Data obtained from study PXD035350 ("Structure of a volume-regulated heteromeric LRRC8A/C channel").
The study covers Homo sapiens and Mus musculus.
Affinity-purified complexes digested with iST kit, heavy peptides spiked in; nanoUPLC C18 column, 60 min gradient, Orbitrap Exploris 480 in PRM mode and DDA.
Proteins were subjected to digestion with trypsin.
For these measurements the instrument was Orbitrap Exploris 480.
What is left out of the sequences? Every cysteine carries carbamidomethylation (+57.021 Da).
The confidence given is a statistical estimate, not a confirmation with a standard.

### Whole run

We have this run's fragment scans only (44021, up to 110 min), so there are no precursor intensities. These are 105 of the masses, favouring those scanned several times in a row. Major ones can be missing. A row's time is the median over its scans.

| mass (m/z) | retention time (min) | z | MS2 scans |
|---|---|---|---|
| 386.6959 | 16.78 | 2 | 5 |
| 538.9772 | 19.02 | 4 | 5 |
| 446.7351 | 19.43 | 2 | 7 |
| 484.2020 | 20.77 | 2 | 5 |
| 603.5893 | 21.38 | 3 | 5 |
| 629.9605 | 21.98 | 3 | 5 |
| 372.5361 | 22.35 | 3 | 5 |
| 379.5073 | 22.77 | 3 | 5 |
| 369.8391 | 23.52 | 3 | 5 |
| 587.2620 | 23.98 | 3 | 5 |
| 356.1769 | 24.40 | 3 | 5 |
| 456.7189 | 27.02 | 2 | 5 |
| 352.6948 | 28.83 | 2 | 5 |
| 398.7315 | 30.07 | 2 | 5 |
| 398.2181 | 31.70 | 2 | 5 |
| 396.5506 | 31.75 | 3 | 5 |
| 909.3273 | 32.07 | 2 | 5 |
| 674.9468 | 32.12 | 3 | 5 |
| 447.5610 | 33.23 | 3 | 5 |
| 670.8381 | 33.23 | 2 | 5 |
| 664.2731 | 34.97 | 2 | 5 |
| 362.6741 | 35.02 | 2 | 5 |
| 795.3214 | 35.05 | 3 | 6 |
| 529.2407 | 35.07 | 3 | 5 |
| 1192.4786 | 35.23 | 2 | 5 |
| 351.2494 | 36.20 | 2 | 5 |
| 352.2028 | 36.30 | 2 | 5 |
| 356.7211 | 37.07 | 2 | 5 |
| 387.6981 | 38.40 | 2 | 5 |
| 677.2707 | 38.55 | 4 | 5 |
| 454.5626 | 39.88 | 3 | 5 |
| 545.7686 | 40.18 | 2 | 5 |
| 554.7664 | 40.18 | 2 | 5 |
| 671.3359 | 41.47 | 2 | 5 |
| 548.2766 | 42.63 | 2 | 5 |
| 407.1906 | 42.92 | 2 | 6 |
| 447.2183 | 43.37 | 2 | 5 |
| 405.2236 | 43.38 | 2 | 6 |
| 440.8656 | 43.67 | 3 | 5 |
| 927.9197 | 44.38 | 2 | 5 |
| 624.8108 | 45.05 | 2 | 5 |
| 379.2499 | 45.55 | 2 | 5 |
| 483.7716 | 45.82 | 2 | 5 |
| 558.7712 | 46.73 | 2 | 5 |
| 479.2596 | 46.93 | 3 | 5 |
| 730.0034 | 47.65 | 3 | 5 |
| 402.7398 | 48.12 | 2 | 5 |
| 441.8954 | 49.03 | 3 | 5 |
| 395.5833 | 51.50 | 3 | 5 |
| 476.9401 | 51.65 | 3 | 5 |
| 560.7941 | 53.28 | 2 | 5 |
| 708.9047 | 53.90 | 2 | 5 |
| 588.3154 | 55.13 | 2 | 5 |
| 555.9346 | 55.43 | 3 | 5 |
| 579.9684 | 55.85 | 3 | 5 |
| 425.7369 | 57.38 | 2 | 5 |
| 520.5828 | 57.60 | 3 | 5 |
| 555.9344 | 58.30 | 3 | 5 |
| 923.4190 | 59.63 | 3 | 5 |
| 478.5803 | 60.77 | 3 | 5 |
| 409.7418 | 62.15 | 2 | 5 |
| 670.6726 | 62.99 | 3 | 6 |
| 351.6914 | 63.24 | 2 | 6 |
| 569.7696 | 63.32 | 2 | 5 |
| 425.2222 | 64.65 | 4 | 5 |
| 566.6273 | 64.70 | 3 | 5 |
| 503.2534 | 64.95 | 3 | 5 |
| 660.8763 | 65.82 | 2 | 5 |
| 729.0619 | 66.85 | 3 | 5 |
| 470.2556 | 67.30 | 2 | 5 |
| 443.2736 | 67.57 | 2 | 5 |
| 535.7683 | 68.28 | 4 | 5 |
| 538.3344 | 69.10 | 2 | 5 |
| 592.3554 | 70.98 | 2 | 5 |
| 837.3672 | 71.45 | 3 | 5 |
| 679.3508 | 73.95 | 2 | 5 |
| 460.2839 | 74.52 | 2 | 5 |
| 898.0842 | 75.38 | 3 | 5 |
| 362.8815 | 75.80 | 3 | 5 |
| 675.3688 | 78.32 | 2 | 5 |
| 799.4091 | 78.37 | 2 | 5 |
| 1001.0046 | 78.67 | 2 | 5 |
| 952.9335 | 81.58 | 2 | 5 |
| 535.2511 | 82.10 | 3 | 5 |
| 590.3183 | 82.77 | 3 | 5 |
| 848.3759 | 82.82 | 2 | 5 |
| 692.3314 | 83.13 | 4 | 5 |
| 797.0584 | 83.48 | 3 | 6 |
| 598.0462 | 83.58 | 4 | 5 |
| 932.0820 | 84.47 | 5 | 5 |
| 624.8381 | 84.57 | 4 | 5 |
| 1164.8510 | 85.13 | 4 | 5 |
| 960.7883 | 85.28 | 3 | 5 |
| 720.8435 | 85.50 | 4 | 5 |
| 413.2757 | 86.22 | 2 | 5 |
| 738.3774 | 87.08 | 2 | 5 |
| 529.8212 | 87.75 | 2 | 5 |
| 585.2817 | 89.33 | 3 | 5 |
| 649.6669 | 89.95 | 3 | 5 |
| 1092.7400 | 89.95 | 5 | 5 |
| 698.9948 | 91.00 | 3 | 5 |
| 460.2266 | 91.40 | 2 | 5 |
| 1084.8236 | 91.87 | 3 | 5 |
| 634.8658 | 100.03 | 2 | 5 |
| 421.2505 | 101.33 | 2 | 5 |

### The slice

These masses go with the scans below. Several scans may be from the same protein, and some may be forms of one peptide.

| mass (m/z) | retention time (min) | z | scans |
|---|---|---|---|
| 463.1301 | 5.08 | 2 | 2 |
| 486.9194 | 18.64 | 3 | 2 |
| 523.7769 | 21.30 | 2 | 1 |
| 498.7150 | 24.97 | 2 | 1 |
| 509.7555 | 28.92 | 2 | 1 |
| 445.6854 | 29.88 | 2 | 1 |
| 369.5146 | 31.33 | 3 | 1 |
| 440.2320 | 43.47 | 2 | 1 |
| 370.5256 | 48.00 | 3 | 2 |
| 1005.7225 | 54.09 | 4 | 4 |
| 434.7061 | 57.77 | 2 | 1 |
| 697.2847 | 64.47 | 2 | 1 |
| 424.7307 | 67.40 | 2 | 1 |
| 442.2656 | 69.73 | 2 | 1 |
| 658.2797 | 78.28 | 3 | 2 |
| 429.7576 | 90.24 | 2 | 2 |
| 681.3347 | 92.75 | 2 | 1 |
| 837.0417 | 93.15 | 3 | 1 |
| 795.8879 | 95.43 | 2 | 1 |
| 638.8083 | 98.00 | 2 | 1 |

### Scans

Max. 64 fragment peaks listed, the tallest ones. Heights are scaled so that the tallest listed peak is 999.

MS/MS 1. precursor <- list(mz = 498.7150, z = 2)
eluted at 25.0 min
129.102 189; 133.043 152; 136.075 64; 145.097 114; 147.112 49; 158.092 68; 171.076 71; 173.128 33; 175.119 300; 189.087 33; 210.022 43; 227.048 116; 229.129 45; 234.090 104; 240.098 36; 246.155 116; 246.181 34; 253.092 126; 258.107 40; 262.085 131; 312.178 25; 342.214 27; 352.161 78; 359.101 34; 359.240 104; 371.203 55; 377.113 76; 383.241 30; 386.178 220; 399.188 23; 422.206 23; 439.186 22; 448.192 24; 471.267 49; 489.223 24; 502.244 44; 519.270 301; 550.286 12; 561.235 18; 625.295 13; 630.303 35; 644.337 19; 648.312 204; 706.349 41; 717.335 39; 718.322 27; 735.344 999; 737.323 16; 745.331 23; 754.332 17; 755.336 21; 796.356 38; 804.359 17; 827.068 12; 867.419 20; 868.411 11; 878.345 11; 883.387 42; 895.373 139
Ion assignments: {"y1": 175.12, "y2": 246.16, "y3": 359.24, "y4": 519.27, "y5": 648.31, "y6": 735.34, "y7": 895.37, "y7 2+": 448.19, "b2": 262.09, "y1-NH3": 158.09, "y2-NH3": 229.13, "y3-NH3": 342.21, "y4-NH3": 502.24, "y5-H2O": 630.30, "y6-H2O": 717.34, "y6-NH3": 718.32, "y7-NH3": 878.35, "y7-H2O 2+": 439.19, "a2": 234.09, "internal-CSE-H2O": 359.10, "internal-CSE": 377.11, "imm. C(cam)": 133.04}
Interpretation: TCSECLAR
Match probability: 99%
Protein: Multiple epidermal growth factor-like domains protein 8 (MEGF8, Q7Z7M0)

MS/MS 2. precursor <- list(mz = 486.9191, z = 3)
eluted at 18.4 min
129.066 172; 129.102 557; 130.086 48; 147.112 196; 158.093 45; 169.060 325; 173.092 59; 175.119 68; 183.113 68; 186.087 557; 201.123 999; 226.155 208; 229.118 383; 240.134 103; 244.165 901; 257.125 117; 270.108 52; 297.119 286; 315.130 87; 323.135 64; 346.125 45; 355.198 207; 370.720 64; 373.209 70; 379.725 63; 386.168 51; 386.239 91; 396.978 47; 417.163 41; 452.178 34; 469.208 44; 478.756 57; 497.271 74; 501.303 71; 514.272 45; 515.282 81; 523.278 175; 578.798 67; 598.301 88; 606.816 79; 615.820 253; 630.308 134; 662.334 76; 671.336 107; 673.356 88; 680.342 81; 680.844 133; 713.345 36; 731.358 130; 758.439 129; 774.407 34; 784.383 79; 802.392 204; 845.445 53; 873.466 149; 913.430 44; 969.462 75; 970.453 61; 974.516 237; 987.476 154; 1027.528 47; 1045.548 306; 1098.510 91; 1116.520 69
Ion assignments: {"y1": 147.11, "y2": 244.17, "y3": 373.21, "y4": 501.30, "y6": 758.44, "y6 2+": 379.73, "y7": 873.47, "y8": 974.52, "y9": 1045.55, "y9 2+": 523.28, "y11 2+": 615.82, "y12 2+": 680.34, "b2": 229.12, "y1-H2O": 129.10, "y1-NH3": 130.09, "y2-H2O": 226.16, "y3-H2O": 355.20, "y6-H2O 2+": 370.72, "y8-H2O 2+": 478.76, "y9-H2O 2+": 514.27, "y10-NH3 2+": 578.80, "y11-H2O 2+": 606.82, "y12-H2O 2+": 671.34, "a2": 201.12, "internal-GQ-CO": 158.09, "internal-AT": 173.09, "internal-GQ": 186.09, "internal-GQA": 257.13, "internal-EGQ-H2O": 297.12, "internal-EGQ": 315.13, "internal-TDE": 346.13, "internal-EGQA": 386.17, "internal-EKK": 386.24, "internal-ATDE": 417.16, "internal-EKKE": 515.28, "y12 2+ iso1": 680.84}
Interpretation: VEGQATDEKKEPK
Match probability: 99%
Protein: SWI/SNF complex subunit SMARCC2 (SMARCC2, Q8TAQ2)

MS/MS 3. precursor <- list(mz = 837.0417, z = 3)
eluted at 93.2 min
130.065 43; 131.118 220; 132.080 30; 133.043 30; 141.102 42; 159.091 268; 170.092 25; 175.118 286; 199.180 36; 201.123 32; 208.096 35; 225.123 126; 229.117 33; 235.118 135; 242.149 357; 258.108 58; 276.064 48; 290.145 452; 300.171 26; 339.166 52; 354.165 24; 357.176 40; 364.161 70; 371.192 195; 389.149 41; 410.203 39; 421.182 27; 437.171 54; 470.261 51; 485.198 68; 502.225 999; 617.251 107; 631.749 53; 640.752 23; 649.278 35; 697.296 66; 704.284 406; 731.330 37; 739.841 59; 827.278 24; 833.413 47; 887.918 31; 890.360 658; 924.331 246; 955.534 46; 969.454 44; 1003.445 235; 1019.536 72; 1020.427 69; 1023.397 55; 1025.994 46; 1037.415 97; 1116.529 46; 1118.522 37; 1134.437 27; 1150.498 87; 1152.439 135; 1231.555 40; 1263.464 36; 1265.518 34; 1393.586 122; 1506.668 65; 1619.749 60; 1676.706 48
Ion assignments: {"y1": 175.12, "y2": 290.15, "y4": 502.23, "y5": 617.25, "y6": 704.28, "y7": 890.36, "y8": 1003.45, "y9": 1116.53, "y10": 1231.56, "y14": 1676.71, "y17 2+": 1020.43, "b2": 242.15, "b3": 371.19, "b4": 470.26, "b7": 833.41, "b10": 1118.52, "b12": 1393.59, "b12 2+": 697.30, "b13": 1506.67, "b14": 1619.75, "y4-NH3": 485.20, "y7-NH3 2+": 437.17, "b2-NH3": 225.12, "b3-NH3": 354.17, "internal-EV-CO": 201.12, "internal-EV": 229.12, "internal-PH": 235.12, "internal-QE": 258.11, "internal-CD": 276.06, "internal-LW": 300.17, "internal-QEV-H2O": 339.17, "internal-QEV": 357.18, "internal-PHE": 364.16, "internal-CDL": 389.15, "internal-PHEG": 421.18, "internal-PHEGPM": 649.28, "imm. C(cam)": 133.04, "imm. W": 159.09}
Interpretation: LQEVPHEGPMCDLLWSDPDDR
Match probability: 99%
Protein: Serine/threonine-protein phosphatase 2A catalytic subunit beta isoform (PPP2CB, P62714) (or a close relative)

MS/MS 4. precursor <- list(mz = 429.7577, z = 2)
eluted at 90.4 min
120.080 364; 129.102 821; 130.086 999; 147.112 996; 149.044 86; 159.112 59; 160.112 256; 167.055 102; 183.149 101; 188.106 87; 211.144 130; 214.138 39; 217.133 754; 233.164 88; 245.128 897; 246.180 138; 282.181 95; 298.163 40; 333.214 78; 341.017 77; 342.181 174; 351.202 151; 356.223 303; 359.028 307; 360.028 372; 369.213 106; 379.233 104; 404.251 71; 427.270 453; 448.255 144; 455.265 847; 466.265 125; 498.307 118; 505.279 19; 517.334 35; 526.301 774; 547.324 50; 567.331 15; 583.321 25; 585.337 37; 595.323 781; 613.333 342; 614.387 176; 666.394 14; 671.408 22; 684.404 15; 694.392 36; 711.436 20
Ion assignments: {"y1": 147.11, "y3": 333.21, "y4": 404.25, "y6": 614.39, "y7": 711.44, "y7 2+": 356.22, "b2": 245.13, "b4": 455.27, "b5": 526.30, "y1-H2O": 129.10, "y1-NH3": 130.09, "b7-H2O": 694.39, "a2": 217.13, "a4": 427.27, "a5": 498.31, "internal-PL-CO": 183.15, "internal-PL": 211.14, "internal-LPA": 282.18, "internal-PLPA": 379.23, "imm. F": 120.08}
Interpretation: FPLPAVSK
Match probability: 75%
Other candidates: FPLPASVK, probability 15%
Protein: Vinculin/alpha-catenin family member 1 (Vinac1, A2AP89, Mus musculus), if the peptide is right

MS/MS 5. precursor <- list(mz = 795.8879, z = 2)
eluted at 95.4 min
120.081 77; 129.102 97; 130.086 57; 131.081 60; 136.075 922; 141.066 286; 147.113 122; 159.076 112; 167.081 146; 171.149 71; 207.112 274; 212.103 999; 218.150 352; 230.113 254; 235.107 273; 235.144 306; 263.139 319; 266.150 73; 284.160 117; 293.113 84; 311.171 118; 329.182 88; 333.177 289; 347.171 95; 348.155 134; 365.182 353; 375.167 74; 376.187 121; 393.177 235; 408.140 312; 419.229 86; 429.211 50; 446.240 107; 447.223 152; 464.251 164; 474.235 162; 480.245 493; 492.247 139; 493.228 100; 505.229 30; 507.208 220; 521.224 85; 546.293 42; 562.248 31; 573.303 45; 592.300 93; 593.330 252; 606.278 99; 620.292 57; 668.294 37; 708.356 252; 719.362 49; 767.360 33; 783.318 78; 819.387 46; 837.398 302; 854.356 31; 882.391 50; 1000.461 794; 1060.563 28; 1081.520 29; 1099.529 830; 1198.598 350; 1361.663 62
Ion assignments: {"y1": 147.11, "y2": 218.15, "y3": 333.18, "y4": 480.25, "y5": 593.33, "y6": 708.36, "y7": 837.40, "y8": 1000.46, "y9": 1099.53, "y10": 1198.60, "y11": 1361.66, "b2": 159.08, "b3": 230.11, "b4": 393.18, "b5": 492.25, "y1-H2O": 129.10, "y1-NH3": 130.09, "y7-H2O": 819.39, "y9-H2O": 1081.52, "b2-H2O": 141.07, "b3-H2O": 212.10, "b4-H2O": 375.17, "b5-H2O": 474.24, "b6-H2O": 573.30, "a2": 131.08, "a4": 365.18, "a5": 464.25, "internal-AY-CO": 207.11, "internal-AY": 235.11, "internal-YV-CO": 235.14, "internal-YV": 263.14, "internal-YE": 293.11, "internal-DIF": 376.19, "internal-YED": 408.14, "internal-IFDA": 447.22, "internal-EDIF": 505.23, "internal-VYED": 507.21, "internal-YEDI": 521.22, "imm. F": 120.08, "imm. Y": 136.08}
Interpretation: GTAYVVYEDIFDAK
Match probability: 99%
Protein: Splicing factor 3B subunit 6 (SF3B6, Q9Y3B4)

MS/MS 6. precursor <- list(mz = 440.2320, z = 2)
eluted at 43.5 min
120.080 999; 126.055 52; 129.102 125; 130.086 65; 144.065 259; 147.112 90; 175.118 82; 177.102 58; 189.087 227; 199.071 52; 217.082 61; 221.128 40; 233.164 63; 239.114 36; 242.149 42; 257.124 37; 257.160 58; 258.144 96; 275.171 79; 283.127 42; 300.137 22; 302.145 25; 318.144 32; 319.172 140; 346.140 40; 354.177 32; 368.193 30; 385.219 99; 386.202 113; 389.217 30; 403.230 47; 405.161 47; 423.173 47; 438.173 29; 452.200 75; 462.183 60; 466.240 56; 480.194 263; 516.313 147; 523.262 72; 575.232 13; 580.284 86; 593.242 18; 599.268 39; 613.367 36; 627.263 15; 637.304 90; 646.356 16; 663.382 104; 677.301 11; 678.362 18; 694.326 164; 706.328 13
Ion assignments: {"y1": 147.11, "y2": 275.17, "y3": 403.23, "y4": 516.31, "y5": 663.38, "b2": 217.08, "y1-H2O": 129.10, "y1-NH3": 130.09, "y2-H2O": 257.16, "y2-NH3": 258.14, "y3-H2O": 385.22, "y3-NH3": 386.20, "y5-NH3": 646.36, "b2-H2O": 199.07, "b3-H2O": 346.14, "a2": 189.09, "internal-LQ": 242.15, "internal-QQ": 257.12, "internal-FLQ": 389.22, "imm. F": 120.08}
Interpretation: DTFLQQK
Match probability: 98%
Protein: WASH complex subunit 4 (WASHC4, Q2M389)
Likely interfering peptide: HGGGGGGFGGGGFGSR [z=3] - y1 175.12, y3 319.17, b6 423.17, y4 466.24, b7 480.19, y5 523.26, y6 580.28, b8 627.26, y7 637.30, y8 694.33

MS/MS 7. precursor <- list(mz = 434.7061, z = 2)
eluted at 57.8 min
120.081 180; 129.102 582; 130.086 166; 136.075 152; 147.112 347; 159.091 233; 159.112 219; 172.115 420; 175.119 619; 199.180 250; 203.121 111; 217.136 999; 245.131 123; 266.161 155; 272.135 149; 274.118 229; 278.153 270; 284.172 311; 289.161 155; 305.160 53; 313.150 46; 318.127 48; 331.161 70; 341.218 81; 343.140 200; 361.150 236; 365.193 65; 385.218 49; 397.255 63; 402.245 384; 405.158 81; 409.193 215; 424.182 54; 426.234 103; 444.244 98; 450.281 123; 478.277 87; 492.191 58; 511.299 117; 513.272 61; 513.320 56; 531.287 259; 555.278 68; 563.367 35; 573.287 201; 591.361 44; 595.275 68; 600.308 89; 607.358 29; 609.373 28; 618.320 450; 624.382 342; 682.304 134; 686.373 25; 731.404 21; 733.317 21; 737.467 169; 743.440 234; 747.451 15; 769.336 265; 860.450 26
Ion assignments: {"y1": 147.11, "y2": 278.15, "y3": 409.19, "y4": 595.28, "y5": 682.30, "y6": 769.34, "y1-H2O": 129.10, "y1-NH3": 130.09, "a2": 159.11, "imm. W": 159.09}
Interpretation: VSSWMMK
Match probability: 99%
Protein: WASH complex subunit 4 (WASHC4, Q2M389)

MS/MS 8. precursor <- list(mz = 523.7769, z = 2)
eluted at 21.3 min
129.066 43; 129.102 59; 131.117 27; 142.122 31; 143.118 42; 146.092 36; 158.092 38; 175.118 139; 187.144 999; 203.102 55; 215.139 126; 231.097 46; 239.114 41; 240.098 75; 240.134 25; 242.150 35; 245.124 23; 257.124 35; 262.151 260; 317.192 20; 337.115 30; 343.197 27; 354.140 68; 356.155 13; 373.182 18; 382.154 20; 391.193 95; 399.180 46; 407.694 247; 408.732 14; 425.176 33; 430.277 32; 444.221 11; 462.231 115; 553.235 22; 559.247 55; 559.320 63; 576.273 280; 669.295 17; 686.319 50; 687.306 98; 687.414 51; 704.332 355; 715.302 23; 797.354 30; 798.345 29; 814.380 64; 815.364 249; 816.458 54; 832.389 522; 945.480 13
Ion assignments: {"y1": 175.12, "y3": 317.19, "y4": 430.28, "y5": 559.32, "y6": 687.41, "y7": 816.46, "y7 2+": 408.73, "b2": 231.10, "y1-NH3": 158.09, "a2": 203.10}
Interpretation: TEEKEIAAR
Match probability: 90%
Protein: Transducin-like enhancer protein 4 (TLE4, Q04727)
Likely interfering peptide: TLQQNAESR [z=2] - b2 215.14, y2 262.15, b3 343.20, y3 391.19, y4 462.23, y5 576.27, y6 704.33, y7 832.39, y8 945.48

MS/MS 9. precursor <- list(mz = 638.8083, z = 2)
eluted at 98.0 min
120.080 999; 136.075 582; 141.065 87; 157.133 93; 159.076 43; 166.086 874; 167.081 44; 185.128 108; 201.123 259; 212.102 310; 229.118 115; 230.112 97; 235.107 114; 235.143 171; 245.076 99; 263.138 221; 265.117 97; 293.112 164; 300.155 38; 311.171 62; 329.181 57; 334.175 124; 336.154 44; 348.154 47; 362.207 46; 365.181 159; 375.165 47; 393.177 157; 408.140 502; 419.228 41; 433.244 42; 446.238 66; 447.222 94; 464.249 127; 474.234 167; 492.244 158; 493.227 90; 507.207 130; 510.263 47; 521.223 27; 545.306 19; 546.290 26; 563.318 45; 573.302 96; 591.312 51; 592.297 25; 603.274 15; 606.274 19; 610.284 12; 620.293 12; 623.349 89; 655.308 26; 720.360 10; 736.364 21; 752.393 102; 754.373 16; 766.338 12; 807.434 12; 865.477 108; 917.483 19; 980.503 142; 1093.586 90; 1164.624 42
Against scan 5, the neutral mass is about 314.16 Da lighter. Shared peaks include that scan's b2, b3, b4 and b5. Shifted by that mass: scan 5's y4 to 166.09 (y1 here).
Ion assignments: {"y1": 166.09, "b2": 159.08, "b3": 230.11, "b4": 393.18, "b5": 492.24, "b6": 591.31, "b7": 754.37, "b2-H2O": 141.07, "b3-H2O": 212.10, "b4-H2O": 375.17, "b5-H2O": 474.23, "b6-H2O": 573.30, "b7-H2O": 736.36, "a4": 365.18, "a5": 464.25, "a6": 563.32, "internal-DI-CO": 201.12, "internal-DI": 229.12, "internal-AY": 235.11, "internal-YV-CO": 235.14, "internal-ED": 245.08, "internal-YV": 263.14, "internal-YE-CO": 265.12, "internal-YE": 293.11, "internal-AYV": 334.18, "internal-TAY": 336.15, "internal-YVV": 362.21, "internal-YED": 408.14, "internal-AYVV": 433.24, "internal-VYED": 507.21, "internal-YEDI": 521.22, "imm. F": 120.08, "imm. Y": 136.08}
Interpretation: GTAYVVYEDIF
Match probability: 99%
Protein: Splicing factor 3B subunit 6 (SF3B6, Q9Y3B4)

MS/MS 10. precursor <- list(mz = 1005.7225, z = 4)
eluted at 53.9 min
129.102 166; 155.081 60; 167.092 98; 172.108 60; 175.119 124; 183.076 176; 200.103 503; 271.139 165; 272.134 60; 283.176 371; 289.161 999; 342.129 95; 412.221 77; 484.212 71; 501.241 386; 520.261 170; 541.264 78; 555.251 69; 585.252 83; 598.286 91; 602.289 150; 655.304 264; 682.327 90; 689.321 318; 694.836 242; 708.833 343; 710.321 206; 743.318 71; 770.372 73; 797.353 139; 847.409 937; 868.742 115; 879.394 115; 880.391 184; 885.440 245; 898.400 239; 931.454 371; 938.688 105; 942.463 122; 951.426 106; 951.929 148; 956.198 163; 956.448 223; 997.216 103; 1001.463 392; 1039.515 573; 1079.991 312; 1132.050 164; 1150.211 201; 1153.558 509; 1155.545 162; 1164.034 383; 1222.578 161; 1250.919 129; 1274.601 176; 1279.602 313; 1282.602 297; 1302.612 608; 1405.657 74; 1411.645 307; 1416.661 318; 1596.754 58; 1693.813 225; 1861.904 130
Ion assignments: -
Interpretation: no peptide assigned

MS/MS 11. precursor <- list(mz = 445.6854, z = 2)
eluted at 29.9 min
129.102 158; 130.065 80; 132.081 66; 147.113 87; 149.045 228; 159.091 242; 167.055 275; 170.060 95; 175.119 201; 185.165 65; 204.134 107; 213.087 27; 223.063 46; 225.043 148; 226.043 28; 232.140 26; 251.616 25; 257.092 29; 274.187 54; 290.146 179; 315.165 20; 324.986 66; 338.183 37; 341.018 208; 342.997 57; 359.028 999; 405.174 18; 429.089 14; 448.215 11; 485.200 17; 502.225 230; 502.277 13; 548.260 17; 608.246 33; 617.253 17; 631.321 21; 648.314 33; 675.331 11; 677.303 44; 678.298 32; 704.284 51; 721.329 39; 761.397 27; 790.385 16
Against scan 3, this peptide measures about 1618.75 Da lighter. The peaks in common include that scan's y1, y2, y4, y5 and y6.
Ion assignments: {"y1": 175.12, "y2": 290.15, "y3": 405.17, "y4": 502.23, "y4 2+": 251.62, "y5": 617.25, "y6": 704.28, "y4-NH3": 485.20, "imm. W": 159.09}
Interpretation: WSDPDDR
Match probability: 99%
Protein: Serine/threonine-protein phosphatase 2A catalytic subunit beta isoform (PPP2CB, P62714) (or a close relative)

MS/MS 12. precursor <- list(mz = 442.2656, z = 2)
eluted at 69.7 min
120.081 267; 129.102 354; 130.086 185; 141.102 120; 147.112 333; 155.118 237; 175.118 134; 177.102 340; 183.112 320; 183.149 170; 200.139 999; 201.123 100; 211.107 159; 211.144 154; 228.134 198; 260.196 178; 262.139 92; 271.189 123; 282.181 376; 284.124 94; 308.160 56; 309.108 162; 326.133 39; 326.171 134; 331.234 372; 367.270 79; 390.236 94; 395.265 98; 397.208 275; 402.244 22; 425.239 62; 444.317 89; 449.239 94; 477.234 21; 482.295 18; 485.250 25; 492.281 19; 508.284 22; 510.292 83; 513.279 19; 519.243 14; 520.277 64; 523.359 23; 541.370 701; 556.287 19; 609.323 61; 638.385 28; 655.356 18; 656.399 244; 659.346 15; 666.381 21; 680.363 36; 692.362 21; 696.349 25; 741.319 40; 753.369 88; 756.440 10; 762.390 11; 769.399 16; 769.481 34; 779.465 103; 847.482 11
Ion assignments: {"y1": 147.11, "y2": 260.20, "y3": 331.23, "y4": 444.32, "y5": 541.37, "y5 2+": 271.19, "y6": 656.40, "y7": 769.48, "b2": 228.13, "y1-H2O": 129.10, "y1-NH3": 130.09, "y6-H2O": 638.39, "b2-NH3": 211.11, "b3-NH3": 326.13, "a2": 200.14, "internal-PI-CO": 183.15, "internal-PI": 211.14, "internal-PIA": 282.18, "internal-LDP": 326.17, "internal-PIAL": 395.27, "internal-DPIA": 397.21}
Interpretation: NLDPIALK
Match probability: 99%
Protein: WASH complex subunit 4 (WASHC4, Q2M389)

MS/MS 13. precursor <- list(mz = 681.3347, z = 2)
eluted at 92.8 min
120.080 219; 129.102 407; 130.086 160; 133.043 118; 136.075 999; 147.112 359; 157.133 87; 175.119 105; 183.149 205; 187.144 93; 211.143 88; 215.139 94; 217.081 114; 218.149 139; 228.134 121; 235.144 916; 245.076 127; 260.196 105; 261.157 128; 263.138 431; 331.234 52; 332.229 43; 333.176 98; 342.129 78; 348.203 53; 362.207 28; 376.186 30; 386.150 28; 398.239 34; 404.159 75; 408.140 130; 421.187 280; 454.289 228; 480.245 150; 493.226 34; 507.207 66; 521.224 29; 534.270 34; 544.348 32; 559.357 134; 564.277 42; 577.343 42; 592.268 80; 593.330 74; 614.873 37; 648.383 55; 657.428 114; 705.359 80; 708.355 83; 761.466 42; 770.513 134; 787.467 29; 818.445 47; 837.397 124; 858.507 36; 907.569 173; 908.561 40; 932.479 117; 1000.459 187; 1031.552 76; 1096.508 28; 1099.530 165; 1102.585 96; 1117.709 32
Relative to scan 5, this peptide measures about 229.11 Da lighter. Recurring here: that scan's y2, y3, y4, y5, y6, y7, y8 and y9. Moved by the same mass: scan 5's b5 to 263.14 (b2 here).
Ion assignments: {"y1": 147.11, "y2": 218.15, "y3": 333.18, "y4": 480.25, "y5": 593.33, "y6": 708.36, "y7": 837.40, "y8": 1000.46, "y9": 1099.53, "b2": 263.14, "b3": 362.21, "y1-H2O": 129.10, "y1-NH3": 130.09, "a2": 235.14, "internal-ED-CO": 217.08, "internal-ED": 245.08, "internal-IF": 261.16, "internal-DIF": 376.19, "internal-YED": 408.14, "internal-VYED": 507.21, "internal-YEDI": 521.22, "imm. F": 120.08, "imm. Y": 136.08}
Interpretation: YVVYEDIFDAK
Match probability: 99%
Protein: Splicing factor 3B subunit 6 (SF3B6, Q9Y3B4)

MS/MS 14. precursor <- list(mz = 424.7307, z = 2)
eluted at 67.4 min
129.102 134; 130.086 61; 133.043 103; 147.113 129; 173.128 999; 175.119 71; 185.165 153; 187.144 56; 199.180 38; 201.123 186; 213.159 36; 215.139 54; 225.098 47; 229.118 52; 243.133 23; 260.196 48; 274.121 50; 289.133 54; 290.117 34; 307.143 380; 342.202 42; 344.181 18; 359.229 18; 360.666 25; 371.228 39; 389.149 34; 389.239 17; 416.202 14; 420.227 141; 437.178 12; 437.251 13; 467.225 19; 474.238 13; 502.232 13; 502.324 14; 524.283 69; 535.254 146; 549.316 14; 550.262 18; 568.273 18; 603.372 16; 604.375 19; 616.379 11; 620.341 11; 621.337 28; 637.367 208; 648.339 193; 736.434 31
Ion assignments: {"y1": 147.11, "y2": 307.14, "y3": 420.23, "y4": 535.25, "y5": 648.34, "b2": 201.12, "y1-H2O": 129.10, "y1-NH3": 130.09, "y2-H2O": 289.13, "y2-NH3": 290.12, "a2": 173.13, "internal-LD": 229.12, "internal-IC": 274.12, "internal-LLD": 342.20, "internal-DIC": 389.15, "internal-LDIC": 502.23, "imm. C(cam)": 133.04}
Interpretation: SLLDICK
Match probability: 99%
Protein: WASH complex subunit 4 (WASHC4, Q2M389) (or a close relative)

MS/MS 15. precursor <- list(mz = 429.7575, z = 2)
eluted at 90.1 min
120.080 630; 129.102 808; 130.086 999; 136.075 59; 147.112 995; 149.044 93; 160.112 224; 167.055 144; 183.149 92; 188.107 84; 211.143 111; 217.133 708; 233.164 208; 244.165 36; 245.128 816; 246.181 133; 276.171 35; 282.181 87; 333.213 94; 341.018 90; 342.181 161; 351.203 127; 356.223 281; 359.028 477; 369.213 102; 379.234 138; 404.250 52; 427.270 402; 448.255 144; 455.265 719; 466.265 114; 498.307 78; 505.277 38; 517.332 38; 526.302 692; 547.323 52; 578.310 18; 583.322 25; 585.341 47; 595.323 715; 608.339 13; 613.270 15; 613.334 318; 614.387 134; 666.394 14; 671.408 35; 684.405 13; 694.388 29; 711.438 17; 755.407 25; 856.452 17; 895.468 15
Ion assignments: {"y1": 147.11, "y3": 333.21, "y4": 404.25, "y6": 614.39, "y7": 711.44, "y7 2+": 356.22, "b2": 245.13, "b4": 455.27, "b5": 526.30, "y1-H2O": 129.10, "y1-NH3": 130.09, "b7-H2O": 694.39, "a2": 217.13, "a4": 427.27, "a5": 498.31, "internal-PL-CO": 183.15, "internal-PL": 211.14, "internal-LPA": 282.18, "internal-PLPA": 379.23, "imm. F": 120.08}
Interpretation: FPLPAVSK
Match probability: 70%
Other candidates: FPLPASVK, probability 20%
Protein: Vinculin/alpha-catenin family member 1 (Vinac1, A2AP89, Mus musculus), if the peptide is right

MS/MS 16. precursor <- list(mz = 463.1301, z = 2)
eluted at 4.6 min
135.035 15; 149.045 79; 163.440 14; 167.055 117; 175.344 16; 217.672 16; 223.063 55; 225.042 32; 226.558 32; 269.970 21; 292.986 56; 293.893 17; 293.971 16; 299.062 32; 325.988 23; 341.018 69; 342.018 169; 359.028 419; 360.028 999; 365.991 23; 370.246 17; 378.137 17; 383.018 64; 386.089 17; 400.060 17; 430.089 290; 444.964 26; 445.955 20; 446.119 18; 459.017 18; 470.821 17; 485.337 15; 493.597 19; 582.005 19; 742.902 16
Ion assignments: -
Interpretation: unassigned

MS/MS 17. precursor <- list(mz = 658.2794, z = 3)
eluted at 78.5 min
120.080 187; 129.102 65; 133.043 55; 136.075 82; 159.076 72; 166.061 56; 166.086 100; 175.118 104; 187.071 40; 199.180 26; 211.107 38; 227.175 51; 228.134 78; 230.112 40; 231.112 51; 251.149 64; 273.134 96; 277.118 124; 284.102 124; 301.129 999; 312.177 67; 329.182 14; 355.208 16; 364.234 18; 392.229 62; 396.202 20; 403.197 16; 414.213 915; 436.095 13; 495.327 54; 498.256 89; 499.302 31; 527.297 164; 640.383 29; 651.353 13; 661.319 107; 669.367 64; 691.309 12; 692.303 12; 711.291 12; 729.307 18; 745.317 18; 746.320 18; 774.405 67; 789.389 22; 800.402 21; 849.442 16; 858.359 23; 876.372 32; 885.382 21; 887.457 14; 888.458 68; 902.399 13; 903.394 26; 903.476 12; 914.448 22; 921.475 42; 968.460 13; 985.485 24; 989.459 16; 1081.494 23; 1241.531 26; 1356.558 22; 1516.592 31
Ion assignments: {"y1": 175.12, "y2": 312.18, "y3": 498.26, "y4": 661.32, "y5": 774.41, "y6": 921.48, "y7": 1081.49, "y8": 1241.53, "y9": 1356.56, "y10": 1516.59, "b2": 228.13, "b3": 329.18, "b2-NH3": 211.11, "internal-CDC": 436.10, "imm. F": 120.08, "imm. C(cam)": 133.04, "imm. Y": 136.08}
Interpretation: VQTQCDCCFLYWHR
Match probability: 99%
Protein: WASH complex subunit 4 (WASHC4, Q2M389)

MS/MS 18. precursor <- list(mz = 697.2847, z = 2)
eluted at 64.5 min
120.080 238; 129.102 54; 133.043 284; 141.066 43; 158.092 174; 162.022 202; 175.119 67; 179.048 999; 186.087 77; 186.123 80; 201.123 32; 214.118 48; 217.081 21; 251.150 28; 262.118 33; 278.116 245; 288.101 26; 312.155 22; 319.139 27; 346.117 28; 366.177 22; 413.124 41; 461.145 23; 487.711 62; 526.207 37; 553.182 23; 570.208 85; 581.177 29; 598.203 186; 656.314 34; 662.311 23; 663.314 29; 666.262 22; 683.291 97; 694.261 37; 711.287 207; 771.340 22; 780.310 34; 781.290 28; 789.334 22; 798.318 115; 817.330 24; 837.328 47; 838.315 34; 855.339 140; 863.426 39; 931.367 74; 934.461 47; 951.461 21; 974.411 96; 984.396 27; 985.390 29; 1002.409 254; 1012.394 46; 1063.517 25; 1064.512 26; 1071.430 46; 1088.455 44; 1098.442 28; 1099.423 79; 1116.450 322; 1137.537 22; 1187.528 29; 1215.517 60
Ion assignments: {"y1": 179.05, "y2": 278.12, "b2": 186.09, "b3": 346.12, "b4": 461.15, "b5": 598.20, "b6": 711.29, "b7": 798.32, "b8": 855.34, "b9": 1002.41, "b10": 1116.45, "b11": 1215.52, "b5-NH3": 581.18, "b6-NH3": 694.26, "b7-H2O": 780.31, "b7-NH3": 781.29, "b8-H2O": 837.33, "b8-NH3": 838.32, "b9-H2O": 984.40, "b9-NH3": 985.39, "b10-H2O": 1098.44, "b10-NH3": 1099.42, "a2": 158.09, "a5": 570.21, "a6": 683.29, "a9": 974.41, "a10": 1088.46, "a11": 1187.53, "internal-NV-CO": 186.12, "internal-LS": 201.12, "internal-NV": 214.12, "internal-HL": 251.15, "internal-FN": 262.12, "internal-GFN": 319.14, "internal-DHL": 366.18, "internal-CDH": 413.12, "internal-CDHL": 526.21, "imm. F": 120.08, "imm. C(cam)": 133.04}
Interpretation: NACDHLSGFNVC
Match probability: 99%
Protein: Splicing factor 3B subunit 6 (SF3B6, Q9Y3B4)

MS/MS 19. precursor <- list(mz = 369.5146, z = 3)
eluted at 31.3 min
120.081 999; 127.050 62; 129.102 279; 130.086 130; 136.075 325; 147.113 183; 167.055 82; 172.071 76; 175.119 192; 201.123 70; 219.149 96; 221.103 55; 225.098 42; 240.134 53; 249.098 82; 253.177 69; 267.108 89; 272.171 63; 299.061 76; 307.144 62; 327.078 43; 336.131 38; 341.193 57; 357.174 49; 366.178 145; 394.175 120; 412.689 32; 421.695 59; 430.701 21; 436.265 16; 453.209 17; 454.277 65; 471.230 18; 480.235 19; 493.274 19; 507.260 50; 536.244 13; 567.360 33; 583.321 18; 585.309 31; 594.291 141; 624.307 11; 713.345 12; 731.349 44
Ion assignments: {"y1": 147.11, "y2": 307.14, "y3": 394.18, "y4": 507.26, "y5": 594.29, "y6": 731.35, "y6 2+": 366.18, "y7 2+": 430.70, "y8 2+": 480.24, "y1-H2O": 129.10, "y1-NH3": 130.09, "y6-H2O": 713.35, "y6-H2O 2+": 357.17, "y7-H2O 2+": 421.70, "y8-H2O 2+": 471.23, "a2": 219.15, "internal-SI": 201.12, "internal-HS": 225.10, "internal-EH-H2O": 249.10, "internal-EH": 267.11, "internal-VEHS": 453.21, "imm. F": 120.08}
Interpretation: FVEHSISCK
Match probability: 99%
Protein: WASH complex subunit 4 (WASHC4, Q2M389)

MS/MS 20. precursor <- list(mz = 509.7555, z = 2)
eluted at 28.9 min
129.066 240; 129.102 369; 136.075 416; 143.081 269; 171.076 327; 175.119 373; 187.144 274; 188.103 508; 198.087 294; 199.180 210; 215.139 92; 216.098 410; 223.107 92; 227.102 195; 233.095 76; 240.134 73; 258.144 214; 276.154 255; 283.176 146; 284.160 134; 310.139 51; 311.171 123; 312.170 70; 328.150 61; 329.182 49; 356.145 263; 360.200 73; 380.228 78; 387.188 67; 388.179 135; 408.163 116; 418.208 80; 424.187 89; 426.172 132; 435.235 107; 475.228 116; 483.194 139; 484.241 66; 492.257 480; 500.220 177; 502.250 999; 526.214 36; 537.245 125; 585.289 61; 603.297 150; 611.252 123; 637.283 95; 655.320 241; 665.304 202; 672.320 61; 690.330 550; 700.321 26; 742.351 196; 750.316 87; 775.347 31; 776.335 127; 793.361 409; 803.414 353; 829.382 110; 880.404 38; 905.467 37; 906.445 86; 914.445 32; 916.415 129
Ion assignments: -
Interpretation: no reliable match
Some peaks fit a peptide that may have been co-isolated: HGSGSGQSSSYGPYR [z=3] - y1 175.12, b5 426.17, y3 435.24, b6 483.19, y4 492.26, b7 611.25, y5 655.32, y6 742.35, y7 829.38, y8 916.42

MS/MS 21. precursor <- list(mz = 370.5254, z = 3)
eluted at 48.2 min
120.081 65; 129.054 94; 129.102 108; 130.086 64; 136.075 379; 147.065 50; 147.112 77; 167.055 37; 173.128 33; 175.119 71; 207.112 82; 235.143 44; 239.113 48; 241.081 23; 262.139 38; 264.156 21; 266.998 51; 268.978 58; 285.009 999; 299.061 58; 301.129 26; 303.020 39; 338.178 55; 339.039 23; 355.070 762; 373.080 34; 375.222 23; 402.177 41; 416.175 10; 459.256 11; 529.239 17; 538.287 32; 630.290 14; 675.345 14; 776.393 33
Ion assignments: {"y1": 147.11, "y2": 262.14, "y3": 375.22, "y4": 538.29, "y5": 675.35, "y5 2+": 338.18, "y6": 776.39, "y1-H2O": 129.10, "y1-NH3": 130.09, "a2": 207.11, "internal-THY": 402.18, "internal-HYLD": 529.24, "imm. Y": 136.08}
Interpretation: AYVTHYLDK
Match probability: 99%
Protein: WASH complex subunit 4 (WASHC4, Q2M389)

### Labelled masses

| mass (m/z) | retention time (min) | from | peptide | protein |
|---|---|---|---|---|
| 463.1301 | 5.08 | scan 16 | unknown | - |
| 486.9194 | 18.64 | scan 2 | VEGQATDEKKEPK | SMARCC2 |
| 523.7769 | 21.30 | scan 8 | TEEKEIAAR | TLE4 |
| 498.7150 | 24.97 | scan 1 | TCSECLAR | MEGF8 |
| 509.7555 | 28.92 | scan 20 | unknown | - |
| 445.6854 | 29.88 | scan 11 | WSDPDDR | PPP2CB (or a close relative) |
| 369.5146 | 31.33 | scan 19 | FVEHSISCK | WASHC4 |
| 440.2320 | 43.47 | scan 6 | DTFLQQK | WASHC4 |
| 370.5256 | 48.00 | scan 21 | AYVTHYLDK | WASHC4 |
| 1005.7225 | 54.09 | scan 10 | unknown | - |
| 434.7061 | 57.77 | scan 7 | VSSWMMK | WASHC4 |
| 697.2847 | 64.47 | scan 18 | NACDHLSGFNVC | SF3B6 |
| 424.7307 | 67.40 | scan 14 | SLLDICK | WASHC4 (or a close relative) |
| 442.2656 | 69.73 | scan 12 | NLDPIALK | WASHC4 |
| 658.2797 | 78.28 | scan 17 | VQTQCDCCFLYWHR | WASHC4 |
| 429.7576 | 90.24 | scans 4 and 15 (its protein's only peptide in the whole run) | FPLPAVSK (uncertain) | Vinac1, if the peptide is right (rests on one peptide) |
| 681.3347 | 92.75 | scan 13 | YVVYEDIFDAK | SF3B6 |
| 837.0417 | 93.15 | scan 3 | LQEVPHEGPMCDLLWSDPDDR | PPP2CB (or a close relative) |
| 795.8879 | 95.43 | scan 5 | GTAYVVYEDIFDAK | SF3B6 |
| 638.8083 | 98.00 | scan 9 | GTAYVVYEDIF | SF3B6 |

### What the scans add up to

- Scans 3 and 11: 2 peptides of Serine/threonine-protein phosphatase 2A catalytic subunit beta isoform (PPP2CB, P62714). These scans cover residues 186-206 of its 309 residues. Each could also come from a close relative.
- Scans 5, 9, 13 and 18: 4 peptides of Splicing factor 3B subunit 6 (SF3B6, Q9Y3B4). These scans cover residues 58-83 of its 125 residues.
- Scans 6, 7, 12, 14, 17, 19 and 21: 7 peptides of WASH complex subunit 4 (WASHC4, Q2M389). These scans cover residues 60-67, 339-345, 388-394, 409-415, 597-610, 727-735 and 1024-1032 of its 1173 residues. 1 of the peptides could also come from a close relative.